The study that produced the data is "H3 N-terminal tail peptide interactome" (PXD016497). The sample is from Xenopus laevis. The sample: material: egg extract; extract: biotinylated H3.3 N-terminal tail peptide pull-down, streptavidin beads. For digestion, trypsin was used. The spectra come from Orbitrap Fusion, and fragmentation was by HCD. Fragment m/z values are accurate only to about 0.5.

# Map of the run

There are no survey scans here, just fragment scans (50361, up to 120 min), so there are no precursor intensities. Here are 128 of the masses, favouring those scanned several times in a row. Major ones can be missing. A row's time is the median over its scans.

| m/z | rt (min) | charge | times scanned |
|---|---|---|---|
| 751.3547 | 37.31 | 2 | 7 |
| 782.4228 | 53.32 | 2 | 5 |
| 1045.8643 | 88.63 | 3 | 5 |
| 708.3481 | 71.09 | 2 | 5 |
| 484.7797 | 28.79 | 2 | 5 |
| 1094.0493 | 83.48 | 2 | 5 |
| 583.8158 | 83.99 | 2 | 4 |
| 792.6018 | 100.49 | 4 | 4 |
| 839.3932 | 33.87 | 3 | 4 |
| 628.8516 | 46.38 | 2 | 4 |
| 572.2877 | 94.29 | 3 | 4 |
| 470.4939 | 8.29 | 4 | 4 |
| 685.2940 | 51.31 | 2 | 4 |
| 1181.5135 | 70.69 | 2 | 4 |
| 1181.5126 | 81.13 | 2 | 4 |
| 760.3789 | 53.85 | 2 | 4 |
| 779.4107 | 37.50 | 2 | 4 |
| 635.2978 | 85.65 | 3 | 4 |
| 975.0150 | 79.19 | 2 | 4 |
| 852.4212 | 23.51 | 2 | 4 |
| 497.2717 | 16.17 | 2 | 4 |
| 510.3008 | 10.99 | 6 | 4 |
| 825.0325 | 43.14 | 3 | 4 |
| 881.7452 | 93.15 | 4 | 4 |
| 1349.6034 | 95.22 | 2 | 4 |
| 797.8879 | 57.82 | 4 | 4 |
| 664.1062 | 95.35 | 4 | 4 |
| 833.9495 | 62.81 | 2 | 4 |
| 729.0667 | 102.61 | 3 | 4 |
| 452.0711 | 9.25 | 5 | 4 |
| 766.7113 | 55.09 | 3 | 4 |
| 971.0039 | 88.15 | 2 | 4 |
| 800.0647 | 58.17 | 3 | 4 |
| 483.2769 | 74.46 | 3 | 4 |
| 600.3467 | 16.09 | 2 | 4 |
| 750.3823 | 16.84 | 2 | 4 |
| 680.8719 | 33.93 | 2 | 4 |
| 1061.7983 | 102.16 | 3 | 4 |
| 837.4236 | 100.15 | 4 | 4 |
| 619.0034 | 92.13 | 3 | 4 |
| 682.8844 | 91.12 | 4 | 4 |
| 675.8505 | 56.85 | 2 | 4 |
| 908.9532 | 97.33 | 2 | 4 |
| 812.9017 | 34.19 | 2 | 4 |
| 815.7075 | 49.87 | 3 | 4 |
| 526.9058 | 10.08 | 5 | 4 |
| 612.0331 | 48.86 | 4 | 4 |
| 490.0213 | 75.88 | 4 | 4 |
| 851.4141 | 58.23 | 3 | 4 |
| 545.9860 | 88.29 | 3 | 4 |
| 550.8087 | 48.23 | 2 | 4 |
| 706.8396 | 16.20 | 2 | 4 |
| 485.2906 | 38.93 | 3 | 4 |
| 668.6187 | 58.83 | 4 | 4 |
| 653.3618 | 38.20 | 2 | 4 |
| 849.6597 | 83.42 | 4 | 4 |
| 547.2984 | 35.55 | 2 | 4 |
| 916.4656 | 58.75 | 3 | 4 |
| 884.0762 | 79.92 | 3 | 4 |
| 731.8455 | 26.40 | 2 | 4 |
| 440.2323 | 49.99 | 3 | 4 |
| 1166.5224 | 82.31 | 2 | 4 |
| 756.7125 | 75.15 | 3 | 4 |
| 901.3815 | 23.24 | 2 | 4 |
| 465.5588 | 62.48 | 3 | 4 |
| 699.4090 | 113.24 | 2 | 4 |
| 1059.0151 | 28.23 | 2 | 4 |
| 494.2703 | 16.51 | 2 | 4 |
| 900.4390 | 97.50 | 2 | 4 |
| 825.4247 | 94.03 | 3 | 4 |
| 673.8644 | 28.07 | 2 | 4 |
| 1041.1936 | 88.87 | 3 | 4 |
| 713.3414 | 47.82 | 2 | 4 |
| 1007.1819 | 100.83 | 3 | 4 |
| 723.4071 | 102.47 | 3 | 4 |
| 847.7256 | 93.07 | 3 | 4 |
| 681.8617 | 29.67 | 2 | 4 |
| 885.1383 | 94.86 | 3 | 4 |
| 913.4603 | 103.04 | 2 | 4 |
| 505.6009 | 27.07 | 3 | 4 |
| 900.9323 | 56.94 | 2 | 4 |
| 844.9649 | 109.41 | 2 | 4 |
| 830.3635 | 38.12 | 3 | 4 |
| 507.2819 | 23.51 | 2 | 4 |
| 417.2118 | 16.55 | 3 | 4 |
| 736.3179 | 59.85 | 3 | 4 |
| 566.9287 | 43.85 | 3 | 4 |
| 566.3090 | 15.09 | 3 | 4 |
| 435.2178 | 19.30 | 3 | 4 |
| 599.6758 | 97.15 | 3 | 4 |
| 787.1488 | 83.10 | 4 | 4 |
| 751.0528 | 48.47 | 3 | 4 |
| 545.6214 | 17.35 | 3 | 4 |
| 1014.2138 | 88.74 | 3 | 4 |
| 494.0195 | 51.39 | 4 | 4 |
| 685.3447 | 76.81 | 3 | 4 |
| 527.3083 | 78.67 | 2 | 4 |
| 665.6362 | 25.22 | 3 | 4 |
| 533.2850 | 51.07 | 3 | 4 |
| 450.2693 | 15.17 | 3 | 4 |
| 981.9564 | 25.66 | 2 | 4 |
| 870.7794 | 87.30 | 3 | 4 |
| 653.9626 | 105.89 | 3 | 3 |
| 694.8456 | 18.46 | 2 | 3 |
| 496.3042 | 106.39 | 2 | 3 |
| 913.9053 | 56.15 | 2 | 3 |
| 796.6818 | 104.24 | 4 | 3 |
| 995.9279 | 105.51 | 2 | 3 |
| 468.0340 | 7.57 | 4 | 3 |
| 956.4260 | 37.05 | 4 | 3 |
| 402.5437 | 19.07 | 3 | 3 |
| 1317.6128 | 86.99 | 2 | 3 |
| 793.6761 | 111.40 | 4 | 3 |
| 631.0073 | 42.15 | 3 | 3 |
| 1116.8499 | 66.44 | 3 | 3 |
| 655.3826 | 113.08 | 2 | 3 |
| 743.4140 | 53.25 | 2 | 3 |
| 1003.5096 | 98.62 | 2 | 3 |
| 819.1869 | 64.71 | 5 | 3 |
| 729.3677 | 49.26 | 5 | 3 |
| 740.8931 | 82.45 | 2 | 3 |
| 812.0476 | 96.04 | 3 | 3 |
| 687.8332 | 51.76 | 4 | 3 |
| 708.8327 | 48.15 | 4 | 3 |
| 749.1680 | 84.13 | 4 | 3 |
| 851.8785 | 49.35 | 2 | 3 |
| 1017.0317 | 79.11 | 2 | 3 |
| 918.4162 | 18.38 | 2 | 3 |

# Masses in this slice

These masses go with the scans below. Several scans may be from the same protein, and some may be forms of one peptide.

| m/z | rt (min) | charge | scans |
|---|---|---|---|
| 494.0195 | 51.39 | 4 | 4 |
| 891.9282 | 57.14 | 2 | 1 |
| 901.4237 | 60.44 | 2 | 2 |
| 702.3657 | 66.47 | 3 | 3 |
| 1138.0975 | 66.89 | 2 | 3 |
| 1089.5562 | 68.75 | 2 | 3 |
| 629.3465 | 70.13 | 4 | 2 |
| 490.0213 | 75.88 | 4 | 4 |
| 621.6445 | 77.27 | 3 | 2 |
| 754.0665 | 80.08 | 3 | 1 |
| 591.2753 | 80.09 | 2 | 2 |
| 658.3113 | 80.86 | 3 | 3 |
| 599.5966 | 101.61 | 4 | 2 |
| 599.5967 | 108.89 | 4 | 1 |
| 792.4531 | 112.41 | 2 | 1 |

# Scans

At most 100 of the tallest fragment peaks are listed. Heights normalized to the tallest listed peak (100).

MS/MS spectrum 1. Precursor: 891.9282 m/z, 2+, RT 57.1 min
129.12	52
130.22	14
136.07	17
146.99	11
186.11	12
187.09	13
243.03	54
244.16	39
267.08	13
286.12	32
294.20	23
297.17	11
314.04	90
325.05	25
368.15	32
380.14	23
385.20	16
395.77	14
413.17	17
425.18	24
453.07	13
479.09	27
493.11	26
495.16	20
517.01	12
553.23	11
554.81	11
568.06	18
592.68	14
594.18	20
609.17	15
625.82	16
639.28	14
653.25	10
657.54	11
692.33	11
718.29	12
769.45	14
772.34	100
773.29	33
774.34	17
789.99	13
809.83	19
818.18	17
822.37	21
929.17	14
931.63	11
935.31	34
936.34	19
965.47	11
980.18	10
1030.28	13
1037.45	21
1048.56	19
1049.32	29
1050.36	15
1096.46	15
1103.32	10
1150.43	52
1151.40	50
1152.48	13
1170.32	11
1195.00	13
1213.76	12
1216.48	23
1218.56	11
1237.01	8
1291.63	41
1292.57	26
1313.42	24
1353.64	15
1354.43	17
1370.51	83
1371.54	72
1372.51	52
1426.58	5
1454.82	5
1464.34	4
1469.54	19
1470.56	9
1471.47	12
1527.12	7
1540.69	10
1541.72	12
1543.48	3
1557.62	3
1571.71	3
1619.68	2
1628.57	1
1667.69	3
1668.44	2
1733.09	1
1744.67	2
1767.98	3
Fragment matches: 129.12: b2 or y1-H2O | 136.07: Y immonium | 146.99: y1 | 243.03: b3 | 286.12: a4 | 294.20: y2 | 314.04: b4 | 385.20: a5 | 413.17: b5 | 453.07: b6-NH3 | 772.34: y7 | 773.29: y7 iso1 | 935.31: y8 | 936.34: y8 iso1 | 1049.32: y9 | 1050.36: y9 iso1 | 1150.43: y10 | 1313.42: y11 | 1370.51: y12 | 1371.54: y12 iso1 | 1469.54: y13 | 1470.56: y13 iso1 | 1471.47: b15-H2O | 1540.69: y14 | 1619.68: b16-NH3
Hits:
- GANAVGYTNYPD[-18.0106]NAVFK | medium

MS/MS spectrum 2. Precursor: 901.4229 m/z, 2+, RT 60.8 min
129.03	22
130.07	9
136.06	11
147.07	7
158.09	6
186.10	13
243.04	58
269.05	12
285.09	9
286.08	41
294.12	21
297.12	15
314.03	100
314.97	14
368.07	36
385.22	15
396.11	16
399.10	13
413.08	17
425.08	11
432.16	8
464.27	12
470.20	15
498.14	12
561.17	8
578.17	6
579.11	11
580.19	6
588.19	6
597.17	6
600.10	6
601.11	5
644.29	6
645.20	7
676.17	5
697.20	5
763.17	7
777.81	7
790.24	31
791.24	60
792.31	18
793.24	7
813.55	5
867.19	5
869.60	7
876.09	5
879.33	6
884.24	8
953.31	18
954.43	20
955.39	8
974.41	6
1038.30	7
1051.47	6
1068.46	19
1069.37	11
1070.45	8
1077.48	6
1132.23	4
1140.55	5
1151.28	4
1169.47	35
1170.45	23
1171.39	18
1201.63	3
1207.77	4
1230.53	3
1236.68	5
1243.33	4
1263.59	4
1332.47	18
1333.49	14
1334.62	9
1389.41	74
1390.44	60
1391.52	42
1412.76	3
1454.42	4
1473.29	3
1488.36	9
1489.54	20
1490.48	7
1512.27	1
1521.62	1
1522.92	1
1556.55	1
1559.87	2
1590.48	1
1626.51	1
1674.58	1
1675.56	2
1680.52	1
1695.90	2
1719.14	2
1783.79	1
Fragment matches: 129.03: b2 | 136.06: Y immonium | 147.07: y1 | 243.04: b3 | 286.08: a4 | 294.12: y2 | 297.12: b4-NH3 | 314.03: b4 | 385.22: a5 | 396.11: b5-NH3 | 413.08: b5 | 464.27: y4 | 470.20: b6 | 561.17: y5-H2O | 579.11: y5 | 676.17: y6-H2O | 791.24: y7 | 792.31: y7 iso1 | 954.43: y8 | 955.39: y8 iso1 | 1051.47: y9-NH3 | 1068.46: y9 | 1069.37: y9 iso1 | 1169.47: y10 | 1170.45: y10 iso1 | 1332.47: y11 | 1333.49: y11 iso1 | 1389.41: y12 | 1390.44: y12 iso1
Hits:
- GANAVGYTNYPDN[+0.9840]AVFK | medium
- GANAVGYTN[+0.9840]YPDNAVFK | very low
The doubt is over which residue is modified.

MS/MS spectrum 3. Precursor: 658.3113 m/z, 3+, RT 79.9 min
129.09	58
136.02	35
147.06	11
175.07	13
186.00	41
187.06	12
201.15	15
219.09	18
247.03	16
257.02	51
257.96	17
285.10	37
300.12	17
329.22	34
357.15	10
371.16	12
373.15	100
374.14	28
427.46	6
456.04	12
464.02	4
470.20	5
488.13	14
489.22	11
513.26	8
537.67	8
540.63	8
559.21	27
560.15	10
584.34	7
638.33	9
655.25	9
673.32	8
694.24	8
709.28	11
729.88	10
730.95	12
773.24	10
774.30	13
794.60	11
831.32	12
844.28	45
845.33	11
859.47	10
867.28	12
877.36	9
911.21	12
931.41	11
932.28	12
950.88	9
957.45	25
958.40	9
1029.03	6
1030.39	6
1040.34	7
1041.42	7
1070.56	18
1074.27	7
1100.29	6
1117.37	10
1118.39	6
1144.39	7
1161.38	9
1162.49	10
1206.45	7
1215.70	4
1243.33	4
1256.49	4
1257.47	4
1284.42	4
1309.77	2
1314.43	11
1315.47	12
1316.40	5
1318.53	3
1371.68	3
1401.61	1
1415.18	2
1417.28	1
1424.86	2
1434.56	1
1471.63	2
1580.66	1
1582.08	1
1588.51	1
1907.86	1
Fragment matches: 129.09: b2 | 136.02: Y immonium | 175.07: y1 | 186.00: b3 | 257.02: b6²⁺ or a4 | 285.10: b4 | 373.15: y3 | 374.14: y3 iso1 | 470.20: y4-H2O | 488.13: y4 | 513.26: b6 | 559.21: y5 | 560.15: y5 iso1 | 584.34: b7 | 655.25: b8 | 730.95: y14²⁺ | 1315.47: b14 | 1316.40: b14 iso1 | 1318.53: y12
Hits:
- AGGVVEAAISYTGDVADPTR, carrying an aluminium ion in place of three protons (+23.958 Da) at an undetermined site | fairly high

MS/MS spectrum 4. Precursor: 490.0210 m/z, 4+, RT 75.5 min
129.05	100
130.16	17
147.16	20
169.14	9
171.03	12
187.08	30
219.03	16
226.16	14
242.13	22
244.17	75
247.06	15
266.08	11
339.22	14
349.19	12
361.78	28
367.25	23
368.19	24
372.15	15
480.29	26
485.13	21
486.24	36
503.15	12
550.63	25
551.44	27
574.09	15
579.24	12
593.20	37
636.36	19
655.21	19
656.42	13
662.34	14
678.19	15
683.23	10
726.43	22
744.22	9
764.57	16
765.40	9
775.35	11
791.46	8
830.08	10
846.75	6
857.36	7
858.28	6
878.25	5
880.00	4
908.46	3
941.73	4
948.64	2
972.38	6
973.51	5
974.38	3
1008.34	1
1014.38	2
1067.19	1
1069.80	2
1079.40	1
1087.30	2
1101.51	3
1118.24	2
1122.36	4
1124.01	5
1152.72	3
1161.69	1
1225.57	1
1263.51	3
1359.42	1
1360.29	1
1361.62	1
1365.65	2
Fragment matches: 129.05: b2 | 147.16: y1 | 226.16: y2-H2O | 244.17: y2 | 339.22: a4 | 349.19: b4-H2O | 367.25: b4 | 372.15: y3 | 480.29: b5 | 485.13: y4 | 550.63: b10²⁺ or y10²⁺ | 593.20: b6 | 655.21: y6 | 683.23: y12²⁺ | 726.43: y7 | 744.22: b7 | 972.38: y9
Hits:
- AGTHILC[+47.9847]IKDMAGLLKPK | fairly high

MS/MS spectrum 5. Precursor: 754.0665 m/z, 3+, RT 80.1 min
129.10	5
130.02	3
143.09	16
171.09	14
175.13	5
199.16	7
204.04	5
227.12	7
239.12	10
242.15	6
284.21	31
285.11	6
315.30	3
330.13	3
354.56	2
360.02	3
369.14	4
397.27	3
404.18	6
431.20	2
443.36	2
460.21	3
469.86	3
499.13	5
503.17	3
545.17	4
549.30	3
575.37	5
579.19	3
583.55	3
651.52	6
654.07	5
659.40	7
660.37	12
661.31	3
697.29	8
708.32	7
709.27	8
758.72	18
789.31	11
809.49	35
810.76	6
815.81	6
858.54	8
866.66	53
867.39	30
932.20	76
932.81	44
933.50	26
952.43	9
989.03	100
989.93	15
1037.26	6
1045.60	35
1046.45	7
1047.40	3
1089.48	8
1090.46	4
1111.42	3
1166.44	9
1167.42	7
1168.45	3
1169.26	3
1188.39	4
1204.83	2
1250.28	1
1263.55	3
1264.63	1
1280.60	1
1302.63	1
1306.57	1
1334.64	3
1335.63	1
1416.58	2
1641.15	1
Fragment matches: 143.09: a2 | 171.09: b2 | 175.13: y1 | 284.21: b3 | 330.13: y3-NH3 | 397.27: b4 | 460.21: y4 | 660.37: y6 | 661.31: y6 iso1 | 708.32: y12²⁺ | 758.72: y13²⁺ | 789.31: y7 | 809.49: y14²⁺ | 866.66: y15²⁺ | 932.20: y16²⁺ | 989.03: y17²⁺ | 1045.60: y18²⁺ | 1263.55: b11 | 1264.63: b11 iso1 | 1334.64: b12 | 1335.63: b12 iso1
Hits:
- GLLLMDTTFRDAHQ[+0.9840]SLLATR | fairly high

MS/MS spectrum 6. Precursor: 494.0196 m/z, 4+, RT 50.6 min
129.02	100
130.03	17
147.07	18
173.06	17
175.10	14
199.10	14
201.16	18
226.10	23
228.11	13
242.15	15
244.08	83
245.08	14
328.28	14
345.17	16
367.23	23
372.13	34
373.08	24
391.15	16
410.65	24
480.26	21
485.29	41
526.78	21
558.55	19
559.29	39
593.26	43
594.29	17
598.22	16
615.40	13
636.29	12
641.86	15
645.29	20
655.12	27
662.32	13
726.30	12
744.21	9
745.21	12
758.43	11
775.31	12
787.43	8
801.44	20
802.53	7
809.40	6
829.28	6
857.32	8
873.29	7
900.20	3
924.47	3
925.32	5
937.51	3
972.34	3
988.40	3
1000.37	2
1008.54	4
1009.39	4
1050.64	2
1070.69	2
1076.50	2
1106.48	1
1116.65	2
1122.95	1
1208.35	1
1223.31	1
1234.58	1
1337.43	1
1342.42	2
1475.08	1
Relative to scan 4, this peptide measures about 15.99 Da heavier. Recurring here: scan 4's b2, b5, b6, b7, y1, y2, y3 and y4. Shifted by that mass: that scan's y9 to 988.40.
Fragment matches: 129.02: b2 | 147.07: y1 | 226.10: y2-H2O | 244.08: y2 | 328.28: y6²⁺ | 372.13: y3 | 410.65: y11³⁺ or b11-H2O³⁺ | 480.26: b5 | 485.29: y4 | 559.29: y10²⁺ | 593.26: b6 | 594.29: b6 iso1 | 598.22: y5 | 615.40: y11²⁺ or b11-H2O²⁺ | 726.30: b7-H2O or y7 | 744.21: b7 | 745.21: b14²⁺ | 801.44: b15²⁺ | 829.28: a8 | 857.32: b8 | 873.29: y8 | 988.40: y9 | 1116.65: y10
Hits:
- AGTHILC[+47.9847]IKDM[+15.9949]AGLLKPK | fairly high

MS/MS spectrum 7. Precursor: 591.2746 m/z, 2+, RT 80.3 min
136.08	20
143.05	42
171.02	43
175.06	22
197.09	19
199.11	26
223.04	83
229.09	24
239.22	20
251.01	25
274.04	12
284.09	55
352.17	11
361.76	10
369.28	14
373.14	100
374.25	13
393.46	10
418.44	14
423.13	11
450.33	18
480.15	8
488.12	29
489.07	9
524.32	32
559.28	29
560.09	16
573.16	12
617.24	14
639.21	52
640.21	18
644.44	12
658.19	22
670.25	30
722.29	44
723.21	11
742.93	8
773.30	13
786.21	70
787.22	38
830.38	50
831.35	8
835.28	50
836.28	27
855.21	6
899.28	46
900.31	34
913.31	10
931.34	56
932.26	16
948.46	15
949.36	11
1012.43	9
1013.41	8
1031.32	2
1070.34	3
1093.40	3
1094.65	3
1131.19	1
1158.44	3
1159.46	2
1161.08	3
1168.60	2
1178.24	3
Relative to scan 3, the neutral mass is about 791.38 Da lighter. Recurring here: that scan's y1, y3, y4 and y5.
Fragment matches: 136.08: Y immonium | 175.06: y1 | 223.04: a2 | 251.01: b2 | 352.17: b3 | 373.14: y3 | 374.25: y3 iso1 | 488.12: y4 | 489.07: y4 iso1 | 559.28: y5 | 658.19: y6 | 773.30: y7 | 830.38: y8 | 831.35: y8 iso1 | 913.31: y9-H2O | 931.34: y9 | 932.26: y9 iso1
Hits:
- SYTGDVADPTR | high

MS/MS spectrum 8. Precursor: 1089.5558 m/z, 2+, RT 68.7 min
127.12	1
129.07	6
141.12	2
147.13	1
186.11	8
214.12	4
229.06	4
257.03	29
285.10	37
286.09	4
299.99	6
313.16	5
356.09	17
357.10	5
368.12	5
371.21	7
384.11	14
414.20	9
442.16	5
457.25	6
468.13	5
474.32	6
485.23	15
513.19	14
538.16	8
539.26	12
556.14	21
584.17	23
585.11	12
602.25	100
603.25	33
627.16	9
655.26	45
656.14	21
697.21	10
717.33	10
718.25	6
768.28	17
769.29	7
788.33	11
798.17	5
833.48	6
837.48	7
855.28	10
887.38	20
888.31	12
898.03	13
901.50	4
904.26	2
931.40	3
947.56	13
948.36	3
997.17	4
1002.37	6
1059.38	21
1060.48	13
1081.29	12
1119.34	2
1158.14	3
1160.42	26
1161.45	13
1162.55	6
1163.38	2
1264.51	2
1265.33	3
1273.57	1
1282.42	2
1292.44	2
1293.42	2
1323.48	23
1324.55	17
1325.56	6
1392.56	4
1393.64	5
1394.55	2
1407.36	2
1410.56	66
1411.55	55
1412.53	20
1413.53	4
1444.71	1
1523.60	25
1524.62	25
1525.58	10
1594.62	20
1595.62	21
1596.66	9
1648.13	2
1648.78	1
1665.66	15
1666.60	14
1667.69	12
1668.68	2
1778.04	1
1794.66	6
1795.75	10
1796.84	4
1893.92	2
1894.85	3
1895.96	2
Against scan 3, the neutral mass is about 205.18 Da heavier. The peaks in common include scan 3's b3, b4, b6, b7 and b8. Moved by the same mass, divided by the ion's charge: scan 3's y12 to 1523.60 (y14 here), y14²⁺ to 833.48 (y16²⁺ here).
Fragment matches: 186.11: b3 | 257.03: a4 | 285.10: b4 | 356.09: a5 | 384.11: b5 | 485.23: a6 | 513.19: b6 | 556.14: a7 | 584.17: b7 | 585.11: b7 iso1 | 602.25: y5 | 603.25: y5 iso1 | 627.16: a8 | 655.26: b8 | 656.14: b8 iso1 | 717.33: y6 | 768.28: b9 | 769.29: b9 iso1 | 788.33: y7 | 833.48: y16²⁺ | 855.28: b10 | 887.38: y8 | 888.31: y8 iso1 | 898.03: y17²⁺ | 947.56: y18²⁺ | 1002.37: y9 | 1059.38: y10 | 1060.48: y10 iso1 | 1119.34: b12 | 1160.42: y11 | 1161.45: y11 iso1 | 1273.57: b14-H2O | 1323.48: y12 | 1324.55: y12 iso1 | 1392.56: y13-H2O | 1393.64: y13-NH3 | 1394.55: y13-NH3 iso1 | 1410.56: y13 | 1411.55: y13 iso1 | 1523.60: y14 | 1524.62: y14 iso1 | 1594.62: y15 | 1595.62: y15 iso1 | 1665.66: y16 | 1666.60: y16 iso1 | 1794.66: y17
Hits:
- AGGVVEAAISYTGDVADPTRTK | high

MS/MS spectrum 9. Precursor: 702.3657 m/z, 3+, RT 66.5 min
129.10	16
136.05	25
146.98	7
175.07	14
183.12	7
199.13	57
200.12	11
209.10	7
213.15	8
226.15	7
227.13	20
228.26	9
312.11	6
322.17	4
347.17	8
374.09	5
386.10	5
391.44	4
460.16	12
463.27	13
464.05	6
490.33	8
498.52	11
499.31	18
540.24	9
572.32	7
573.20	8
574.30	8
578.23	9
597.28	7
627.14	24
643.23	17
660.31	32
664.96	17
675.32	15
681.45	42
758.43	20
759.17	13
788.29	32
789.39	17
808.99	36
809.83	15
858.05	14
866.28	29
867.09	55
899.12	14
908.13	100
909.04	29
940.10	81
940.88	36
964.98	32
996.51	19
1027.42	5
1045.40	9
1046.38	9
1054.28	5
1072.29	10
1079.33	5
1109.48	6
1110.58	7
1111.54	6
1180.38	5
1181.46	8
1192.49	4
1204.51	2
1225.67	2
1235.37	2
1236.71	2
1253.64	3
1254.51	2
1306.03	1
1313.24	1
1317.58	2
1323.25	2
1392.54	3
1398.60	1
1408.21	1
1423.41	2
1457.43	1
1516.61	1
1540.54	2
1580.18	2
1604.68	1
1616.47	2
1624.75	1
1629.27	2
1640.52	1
Relative to scan 5, the neutral mass is about 155.10 Da lighter. The peaks in common include that scan's y1, y4, y6 and y15²⁺.
Fragment matches: 175.07: y1 | 199.13: a2 | 209.10: b2-H2O | 227.13: b2 | 347.17: y3 | 374.09: b3 | 460.16: y4 | 463.27: y8²⁺ | 498.52: y9²⁺ | 578.23: y15³⁺ | 627.14: y16³⁺ | 660.31: y6 | 664.96: y17³⁺ | 788.29: y7 | 789.39: y7 iso1 | 808.99: y14²⁺ | 866.28: y15²⁺ | 940.10: y16²⁺ | 996.51: y9 or y17²⁺ | 1109.48: b9 | 1180.38: b10 | 1317.58: b11
Hits:
- LLM[+15.9949]DTTFRDAHQSLLATR | high

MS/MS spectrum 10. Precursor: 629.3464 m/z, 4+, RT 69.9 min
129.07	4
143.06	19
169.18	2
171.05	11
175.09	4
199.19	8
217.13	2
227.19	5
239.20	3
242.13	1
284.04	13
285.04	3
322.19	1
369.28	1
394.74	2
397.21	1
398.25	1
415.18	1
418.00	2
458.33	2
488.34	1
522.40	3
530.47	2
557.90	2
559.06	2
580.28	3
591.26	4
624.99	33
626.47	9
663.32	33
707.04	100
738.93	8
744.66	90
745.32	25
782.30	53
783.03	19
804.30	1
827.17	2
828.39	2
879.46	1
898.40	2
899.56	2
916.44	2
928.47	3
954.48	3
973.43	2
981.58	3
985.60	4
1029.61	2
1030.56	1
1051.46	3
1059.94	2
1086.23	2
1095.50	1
Relative to scan 5, the neutral mass is about 254.18 Da heavier. Recurring here: that scan's b2, b3 and y1.
Fragment matches: 143.06: a2 | 171.05: b2 | 175.09: y1 | 284.04: b3 | 418.00: y11³⁺ | 522.40: y9²⁺ | 626.47: y11²⁺ | 663.32: y17³⁺ | 707.04: y18³⁺ | 744.66: y19³⁺ | 782.30: y20³⁺
Hits:
- GLLLMDTTFRDAHQSLLATRVR | high

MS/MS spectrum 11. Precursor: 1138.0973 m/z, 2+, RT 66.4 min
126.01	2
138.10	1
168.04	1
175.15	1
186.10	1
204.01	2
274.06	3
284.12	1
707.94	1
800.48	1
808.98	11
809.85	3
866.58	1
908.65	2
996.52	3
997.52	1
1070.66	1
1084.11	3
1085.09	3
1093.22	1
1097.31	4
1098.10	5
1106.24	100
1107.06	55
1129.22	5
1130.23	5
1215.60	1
Fragment matches: 175.15: y1 | 808.98: y14²⁺ | 996.52: y9 | 997.52: y9 iso1 | 1129.22: prec-H2O²⁺
Hits:
- GLLLM[+15.9949]DTTFRDAHQSLLATR | fairly high

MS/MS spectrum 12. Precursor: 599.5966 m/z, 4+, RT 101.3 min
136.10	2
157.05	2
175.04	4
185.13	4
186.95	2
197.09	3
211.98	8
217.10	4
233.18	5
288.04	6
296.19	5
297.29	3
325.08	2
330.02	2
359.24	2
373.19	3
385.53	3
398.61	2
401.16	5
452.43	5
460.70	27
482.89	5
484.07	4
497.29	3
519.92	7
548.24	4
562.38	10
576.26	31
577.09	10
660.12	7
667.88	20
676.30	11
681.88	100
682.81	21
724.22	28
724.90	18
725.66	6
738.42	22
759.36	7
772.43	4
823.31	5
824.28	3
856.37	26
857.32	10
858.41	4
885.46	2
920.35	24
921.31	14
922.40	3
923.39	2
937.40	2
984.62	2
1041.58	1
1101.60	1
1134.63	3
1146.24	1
Fragment matches: 157.05: y1-H2O | 175.04: y1 | 288.04: y2 | 398.61: b6²⁺ | 401.16: y3 | 460.70: y7²⁺ | 519.92: b8²⁺ | 548.24: y4 | 576.26: b9²⁺ | 676.30: y5 | 681.88: b11²⁺ | 738.42: b12²⁺ | 823.31: y6 | 824.28: y6 iso1 | 920.35: y7 | 921.31: y7 iso1
Hits:
- RLQELRELIPNIPFQM[+15.9949]LLR | high

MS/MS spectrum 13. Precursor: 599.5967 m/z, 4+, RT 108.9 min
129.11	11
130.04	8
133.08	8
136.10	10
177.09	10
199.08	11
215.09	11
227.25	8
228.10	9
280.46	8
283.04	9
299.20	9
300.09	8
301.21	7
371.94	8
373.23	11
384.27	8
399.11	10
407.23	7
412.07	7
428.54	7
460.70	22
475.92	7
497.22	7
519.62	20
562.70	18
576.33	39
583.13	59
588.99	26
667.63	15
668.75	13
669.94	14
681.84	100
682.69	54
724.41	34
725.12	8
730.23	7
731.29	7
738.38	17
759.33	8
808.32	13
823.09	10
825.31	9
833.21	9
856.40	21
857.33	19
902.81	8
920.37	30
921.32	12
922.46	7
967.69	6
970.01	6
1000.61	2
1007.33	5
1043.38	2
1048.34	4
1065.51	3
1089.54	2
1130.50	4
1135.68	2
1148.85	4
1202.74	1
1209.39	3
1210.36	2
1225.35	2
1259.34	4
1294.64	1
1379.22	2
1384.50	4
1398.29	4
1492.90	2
The same precursor as scan 12, but 8 min later. Shared peaks include scan 12's b9²⁺, b11²⁺, b12²⁺, y7 and y7²⁺.
Fragment matches: 129.11: a1 | 384.27: y3-NH3 | 399.11: b6²⁺ | 460.70: y7²⁺ | 576.33: b9²⁺ | 681.84: b11²⁺ | 738.38: b12²⁺ | 920.37: y7 | 921.32: y7 iso1 | 1130.50: y9-NH3
Hits:
- RLQELRELIPNIPFQM[+15.9949]LLR | fairly high

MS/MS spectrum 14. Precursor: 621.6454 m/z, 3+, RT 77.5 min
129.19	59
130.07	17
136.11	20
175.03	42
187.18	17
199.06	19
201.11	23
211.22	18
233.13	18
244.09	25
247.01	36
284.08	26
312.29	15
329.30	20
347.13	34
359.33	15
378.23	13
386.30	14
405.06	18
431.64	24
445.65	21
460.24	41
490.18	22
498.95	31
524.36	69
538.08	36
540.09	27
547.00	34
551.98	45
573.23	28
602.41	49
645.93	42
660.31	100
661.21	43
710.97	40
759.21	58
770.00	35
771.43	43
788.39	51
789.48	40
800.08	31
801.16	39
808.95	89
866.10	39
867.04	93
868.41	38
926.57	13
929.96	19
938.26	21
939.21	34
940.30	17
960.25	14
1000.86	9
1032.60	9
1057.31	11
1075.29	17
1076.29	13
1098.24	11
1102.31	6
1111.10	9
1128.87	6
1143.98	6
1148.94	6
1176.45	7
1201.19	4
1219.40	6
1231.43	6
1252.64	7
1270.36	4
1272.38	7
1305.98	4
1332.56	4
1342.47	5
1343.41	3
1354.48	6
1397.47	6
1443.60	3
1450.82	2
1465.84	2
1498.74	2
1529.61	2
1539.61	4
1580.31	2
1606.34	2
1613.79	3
Compared with scan 9, the neutral mass is about 242.16 Da lighter. Recurring here: that scan's y1, y3, y4, y6, y7, y9²⁺, y14²⁺ and y15²⁺. Shifted by that mass: scan 9's b10 to 938.26 (b8 here), b11 to 1075.29 (b9 here).
Fragment matches: 175.03: y1 | 247.01: b2 | 347.13: y3 | 359.33: b9³⁺ | 460.24: y4 | 490.18: y9-NH3²⁺ or y9-H2O²⁺ | 498.95: y9²⁺ | 538.08: b9²⁺ | 573.23: y5 | 602.41: b10²⁺ | 645.93: b11²⁺ | 660.31: y6 | 661.21: y6 iso1 | 759.21: b13²⁺ | 788.39: y7 | 808.95: y14²⁺ | 866.10: y15²⁺ | 938.26: b8 | 1057.31: b9-H2O | 1075.29: b9 | 1076.29: b9 iso1 | 1272.38: b11-H2O
Hits:
- MDTTFRDAHQSLLATR | high

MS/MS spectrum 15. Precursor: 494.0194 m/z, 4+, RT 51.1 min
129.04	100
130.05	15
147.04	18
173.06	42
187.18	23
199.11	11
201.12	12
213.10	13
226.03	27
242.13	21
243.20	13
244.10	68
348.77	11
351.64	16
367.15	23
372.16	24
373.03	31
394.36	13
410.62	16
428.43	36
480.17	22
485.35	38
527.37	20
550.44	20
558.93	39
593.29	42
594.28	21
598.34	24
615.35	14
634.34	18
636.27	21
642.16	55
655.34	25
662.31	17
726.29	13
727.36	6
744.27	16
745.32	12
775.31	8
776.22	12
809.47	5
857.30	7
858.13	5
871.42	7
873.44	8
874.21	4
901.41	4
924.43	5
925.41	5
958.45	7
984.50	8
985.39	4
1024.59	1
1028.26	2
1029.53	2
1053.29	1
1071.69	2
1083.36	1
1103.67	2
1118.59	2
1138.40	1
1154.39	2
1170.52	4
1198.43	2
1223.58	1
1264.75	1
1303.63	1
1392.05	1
Same precursor as scan 6. Shared peaks include scan 6's b8, y1, y2, y3, y4, y5, y8 and y10²⁺.
Fragment matches: 129.04: b2 | 147.04: y1 | 226.03: y2-H2O | 244.10: y2 | 367.15: b4 | 372.16: y3 | 373.03: y10³⁺ or b7²⁺ | 410.62: y11³⁺ or b11-H2O³⁺ | 480.17: b5 | 485.35: y4 | 558.93: y10²⁺ | 593.29: b6 | 594.28: b6 iso1 | 598.34: y5 | 615.35: y11²⁺ or b11-H2O²⁺ | 655.34: y6 | 726.29: b7-H2O or y7 | 744.27: b7 | 857.30: b8 | 873.44: y8
Hits:
- AGTHILC[+47.9847]IKDM[+15.9949]AGLLKPK | fairly high

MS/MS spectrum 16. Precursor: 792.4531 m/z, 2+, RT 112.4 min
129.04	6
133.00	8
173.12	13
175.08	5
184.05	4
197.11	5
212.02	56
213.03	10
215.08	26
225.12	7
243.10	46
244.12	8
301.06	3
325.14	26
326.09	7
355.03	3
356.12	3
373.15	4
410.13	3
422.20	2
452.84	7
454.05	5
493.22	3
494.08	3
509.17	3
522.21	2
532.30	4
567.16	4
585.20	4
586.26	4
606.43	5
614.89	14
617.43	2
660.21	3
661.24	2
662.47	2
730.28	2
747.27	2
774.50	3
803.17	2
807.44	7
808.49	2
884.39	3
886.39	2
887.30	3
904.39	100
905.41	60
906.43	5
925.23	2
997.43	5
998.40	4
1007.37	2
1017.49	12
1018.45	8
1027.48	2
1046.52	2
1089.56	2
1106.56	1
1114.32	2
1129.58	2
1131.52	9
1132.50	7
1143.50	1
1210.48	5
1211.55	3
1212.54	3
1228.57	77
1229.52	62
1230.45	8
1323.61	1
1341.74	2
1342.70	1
Fragment matches: 175.08: y1 | 215.08: a2 | 225.12: b2-H2O | 243.10: b2 | 356.12: b3 | 452.84: y7²⁺ | 509.17: y8²⁺ | 532.30: y4 | 567.16: b5 | 614.89: y10²⁺ | 660.21: y5 | 807.44: y6 | 808.49: y6 iso1 | 887.30: y7-NH3 | 904.39: y7 | 905.41: y7 iso1 | 1017.49: y8 | 1018.45: y8 iso1 | 1131.52: y9 | 1132.50: y9 iso1 | 1228.57: y10 | 1229.52: y10 iso1
Hits:
- ELIPNIPFQMLLR | high

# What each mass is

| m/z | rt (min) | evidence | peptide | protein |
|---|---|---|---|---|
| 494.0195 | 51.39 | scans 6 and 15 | AGTHILC[+47.9847]IKDM[+15.9949]AGLLKPK | Pyruvate carboxylase (A0A1L8GCZ4) |
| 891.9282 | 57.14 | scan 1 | GANAVGYTNYPD[-18.0106]NAVFK (uncertain) | Pyruvate carboxylase (A0A1L8GCZ4), if the peptide is right |
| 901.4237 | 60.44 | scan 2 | GANAVGYTNYPDN[+0.9840]AVFK (site uncertain) | Pyruvate carboxylase (A0A1L8GCZ4) |
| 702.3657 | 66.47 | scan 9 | LLM[+15.9949]DTTFRDAHQSLLATR | Pyruvate carboxylase (A0A1L8GCZ4) |
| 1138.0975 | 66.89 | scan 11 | GLLLM[+15.9949]DTTFRDAHQSLLATR | Pyruvate carboxylase (A0A1L8GCZ4) |
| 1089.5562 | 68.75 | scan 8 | AGGVVEAAISYTGDVADPTRTK | Pyruvate carboxylase (A0A1L8GCZ4) |
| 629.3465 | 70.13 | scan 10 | GLLLMDTTFRDAHQSLLATRVR | Pyruvate carboxylase (A0A1L8GCZ4) |
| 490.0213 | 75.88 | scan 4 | AGTHILC[+47.9847]IKDMAGLLKPK | Pyruvate carboxylase (A0A1L8GCZ4) |
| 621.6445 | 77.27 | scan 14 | MDTTFRDAHQSLLATR | Pyruvate carboxylase (A0A1L8GCZ4) |
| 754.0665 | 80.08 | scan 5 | GLLLMDTTFRDAHQ[+0.9840]SLLATR | Pyruvate carboxylase (A0A1L8GCZ4) |
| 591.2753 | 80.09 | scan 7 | SYTGDVADPTR | Pyruvate carboxylase (A0A1L8GCZ4) |
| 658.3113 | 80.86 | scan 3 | AGGVVEAAISYTGDVADPTR and an aluminium ion in place of three protons (+23.958 Da), position not fixed by the fragments | Pyruvate carboxylase (A0A1L8GCZ4) |
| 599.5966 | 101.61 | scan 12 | RLQELRELIPNIPFQM[+15.9949]LLR | Pyruvate carboxylase (A0A1L8GCZ4) |
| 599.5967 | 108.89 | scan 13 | RLQELRELIPNIPFQM[+15.9949]LLR | Pyruvate carboxylase (A0A1L8GCZ4) |
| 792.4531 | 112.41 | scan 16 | ELIPNIPFQMLLR | Pyruvate carboxylase (A0A1L8GCZ4) |

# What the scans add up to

- Scans 2, 3, 4, 5, 6, 7, 8, 9, 10, 11, 12, 13, 14, 15 and 16: 11 peptides of Pyruvate carboxylase (LOC108715122, A0A1L8GCZ4). These scans cover residues 562-583, 626-661, 696-717 and 733-750 of its 1177 residues. Scan 1 may belong here too.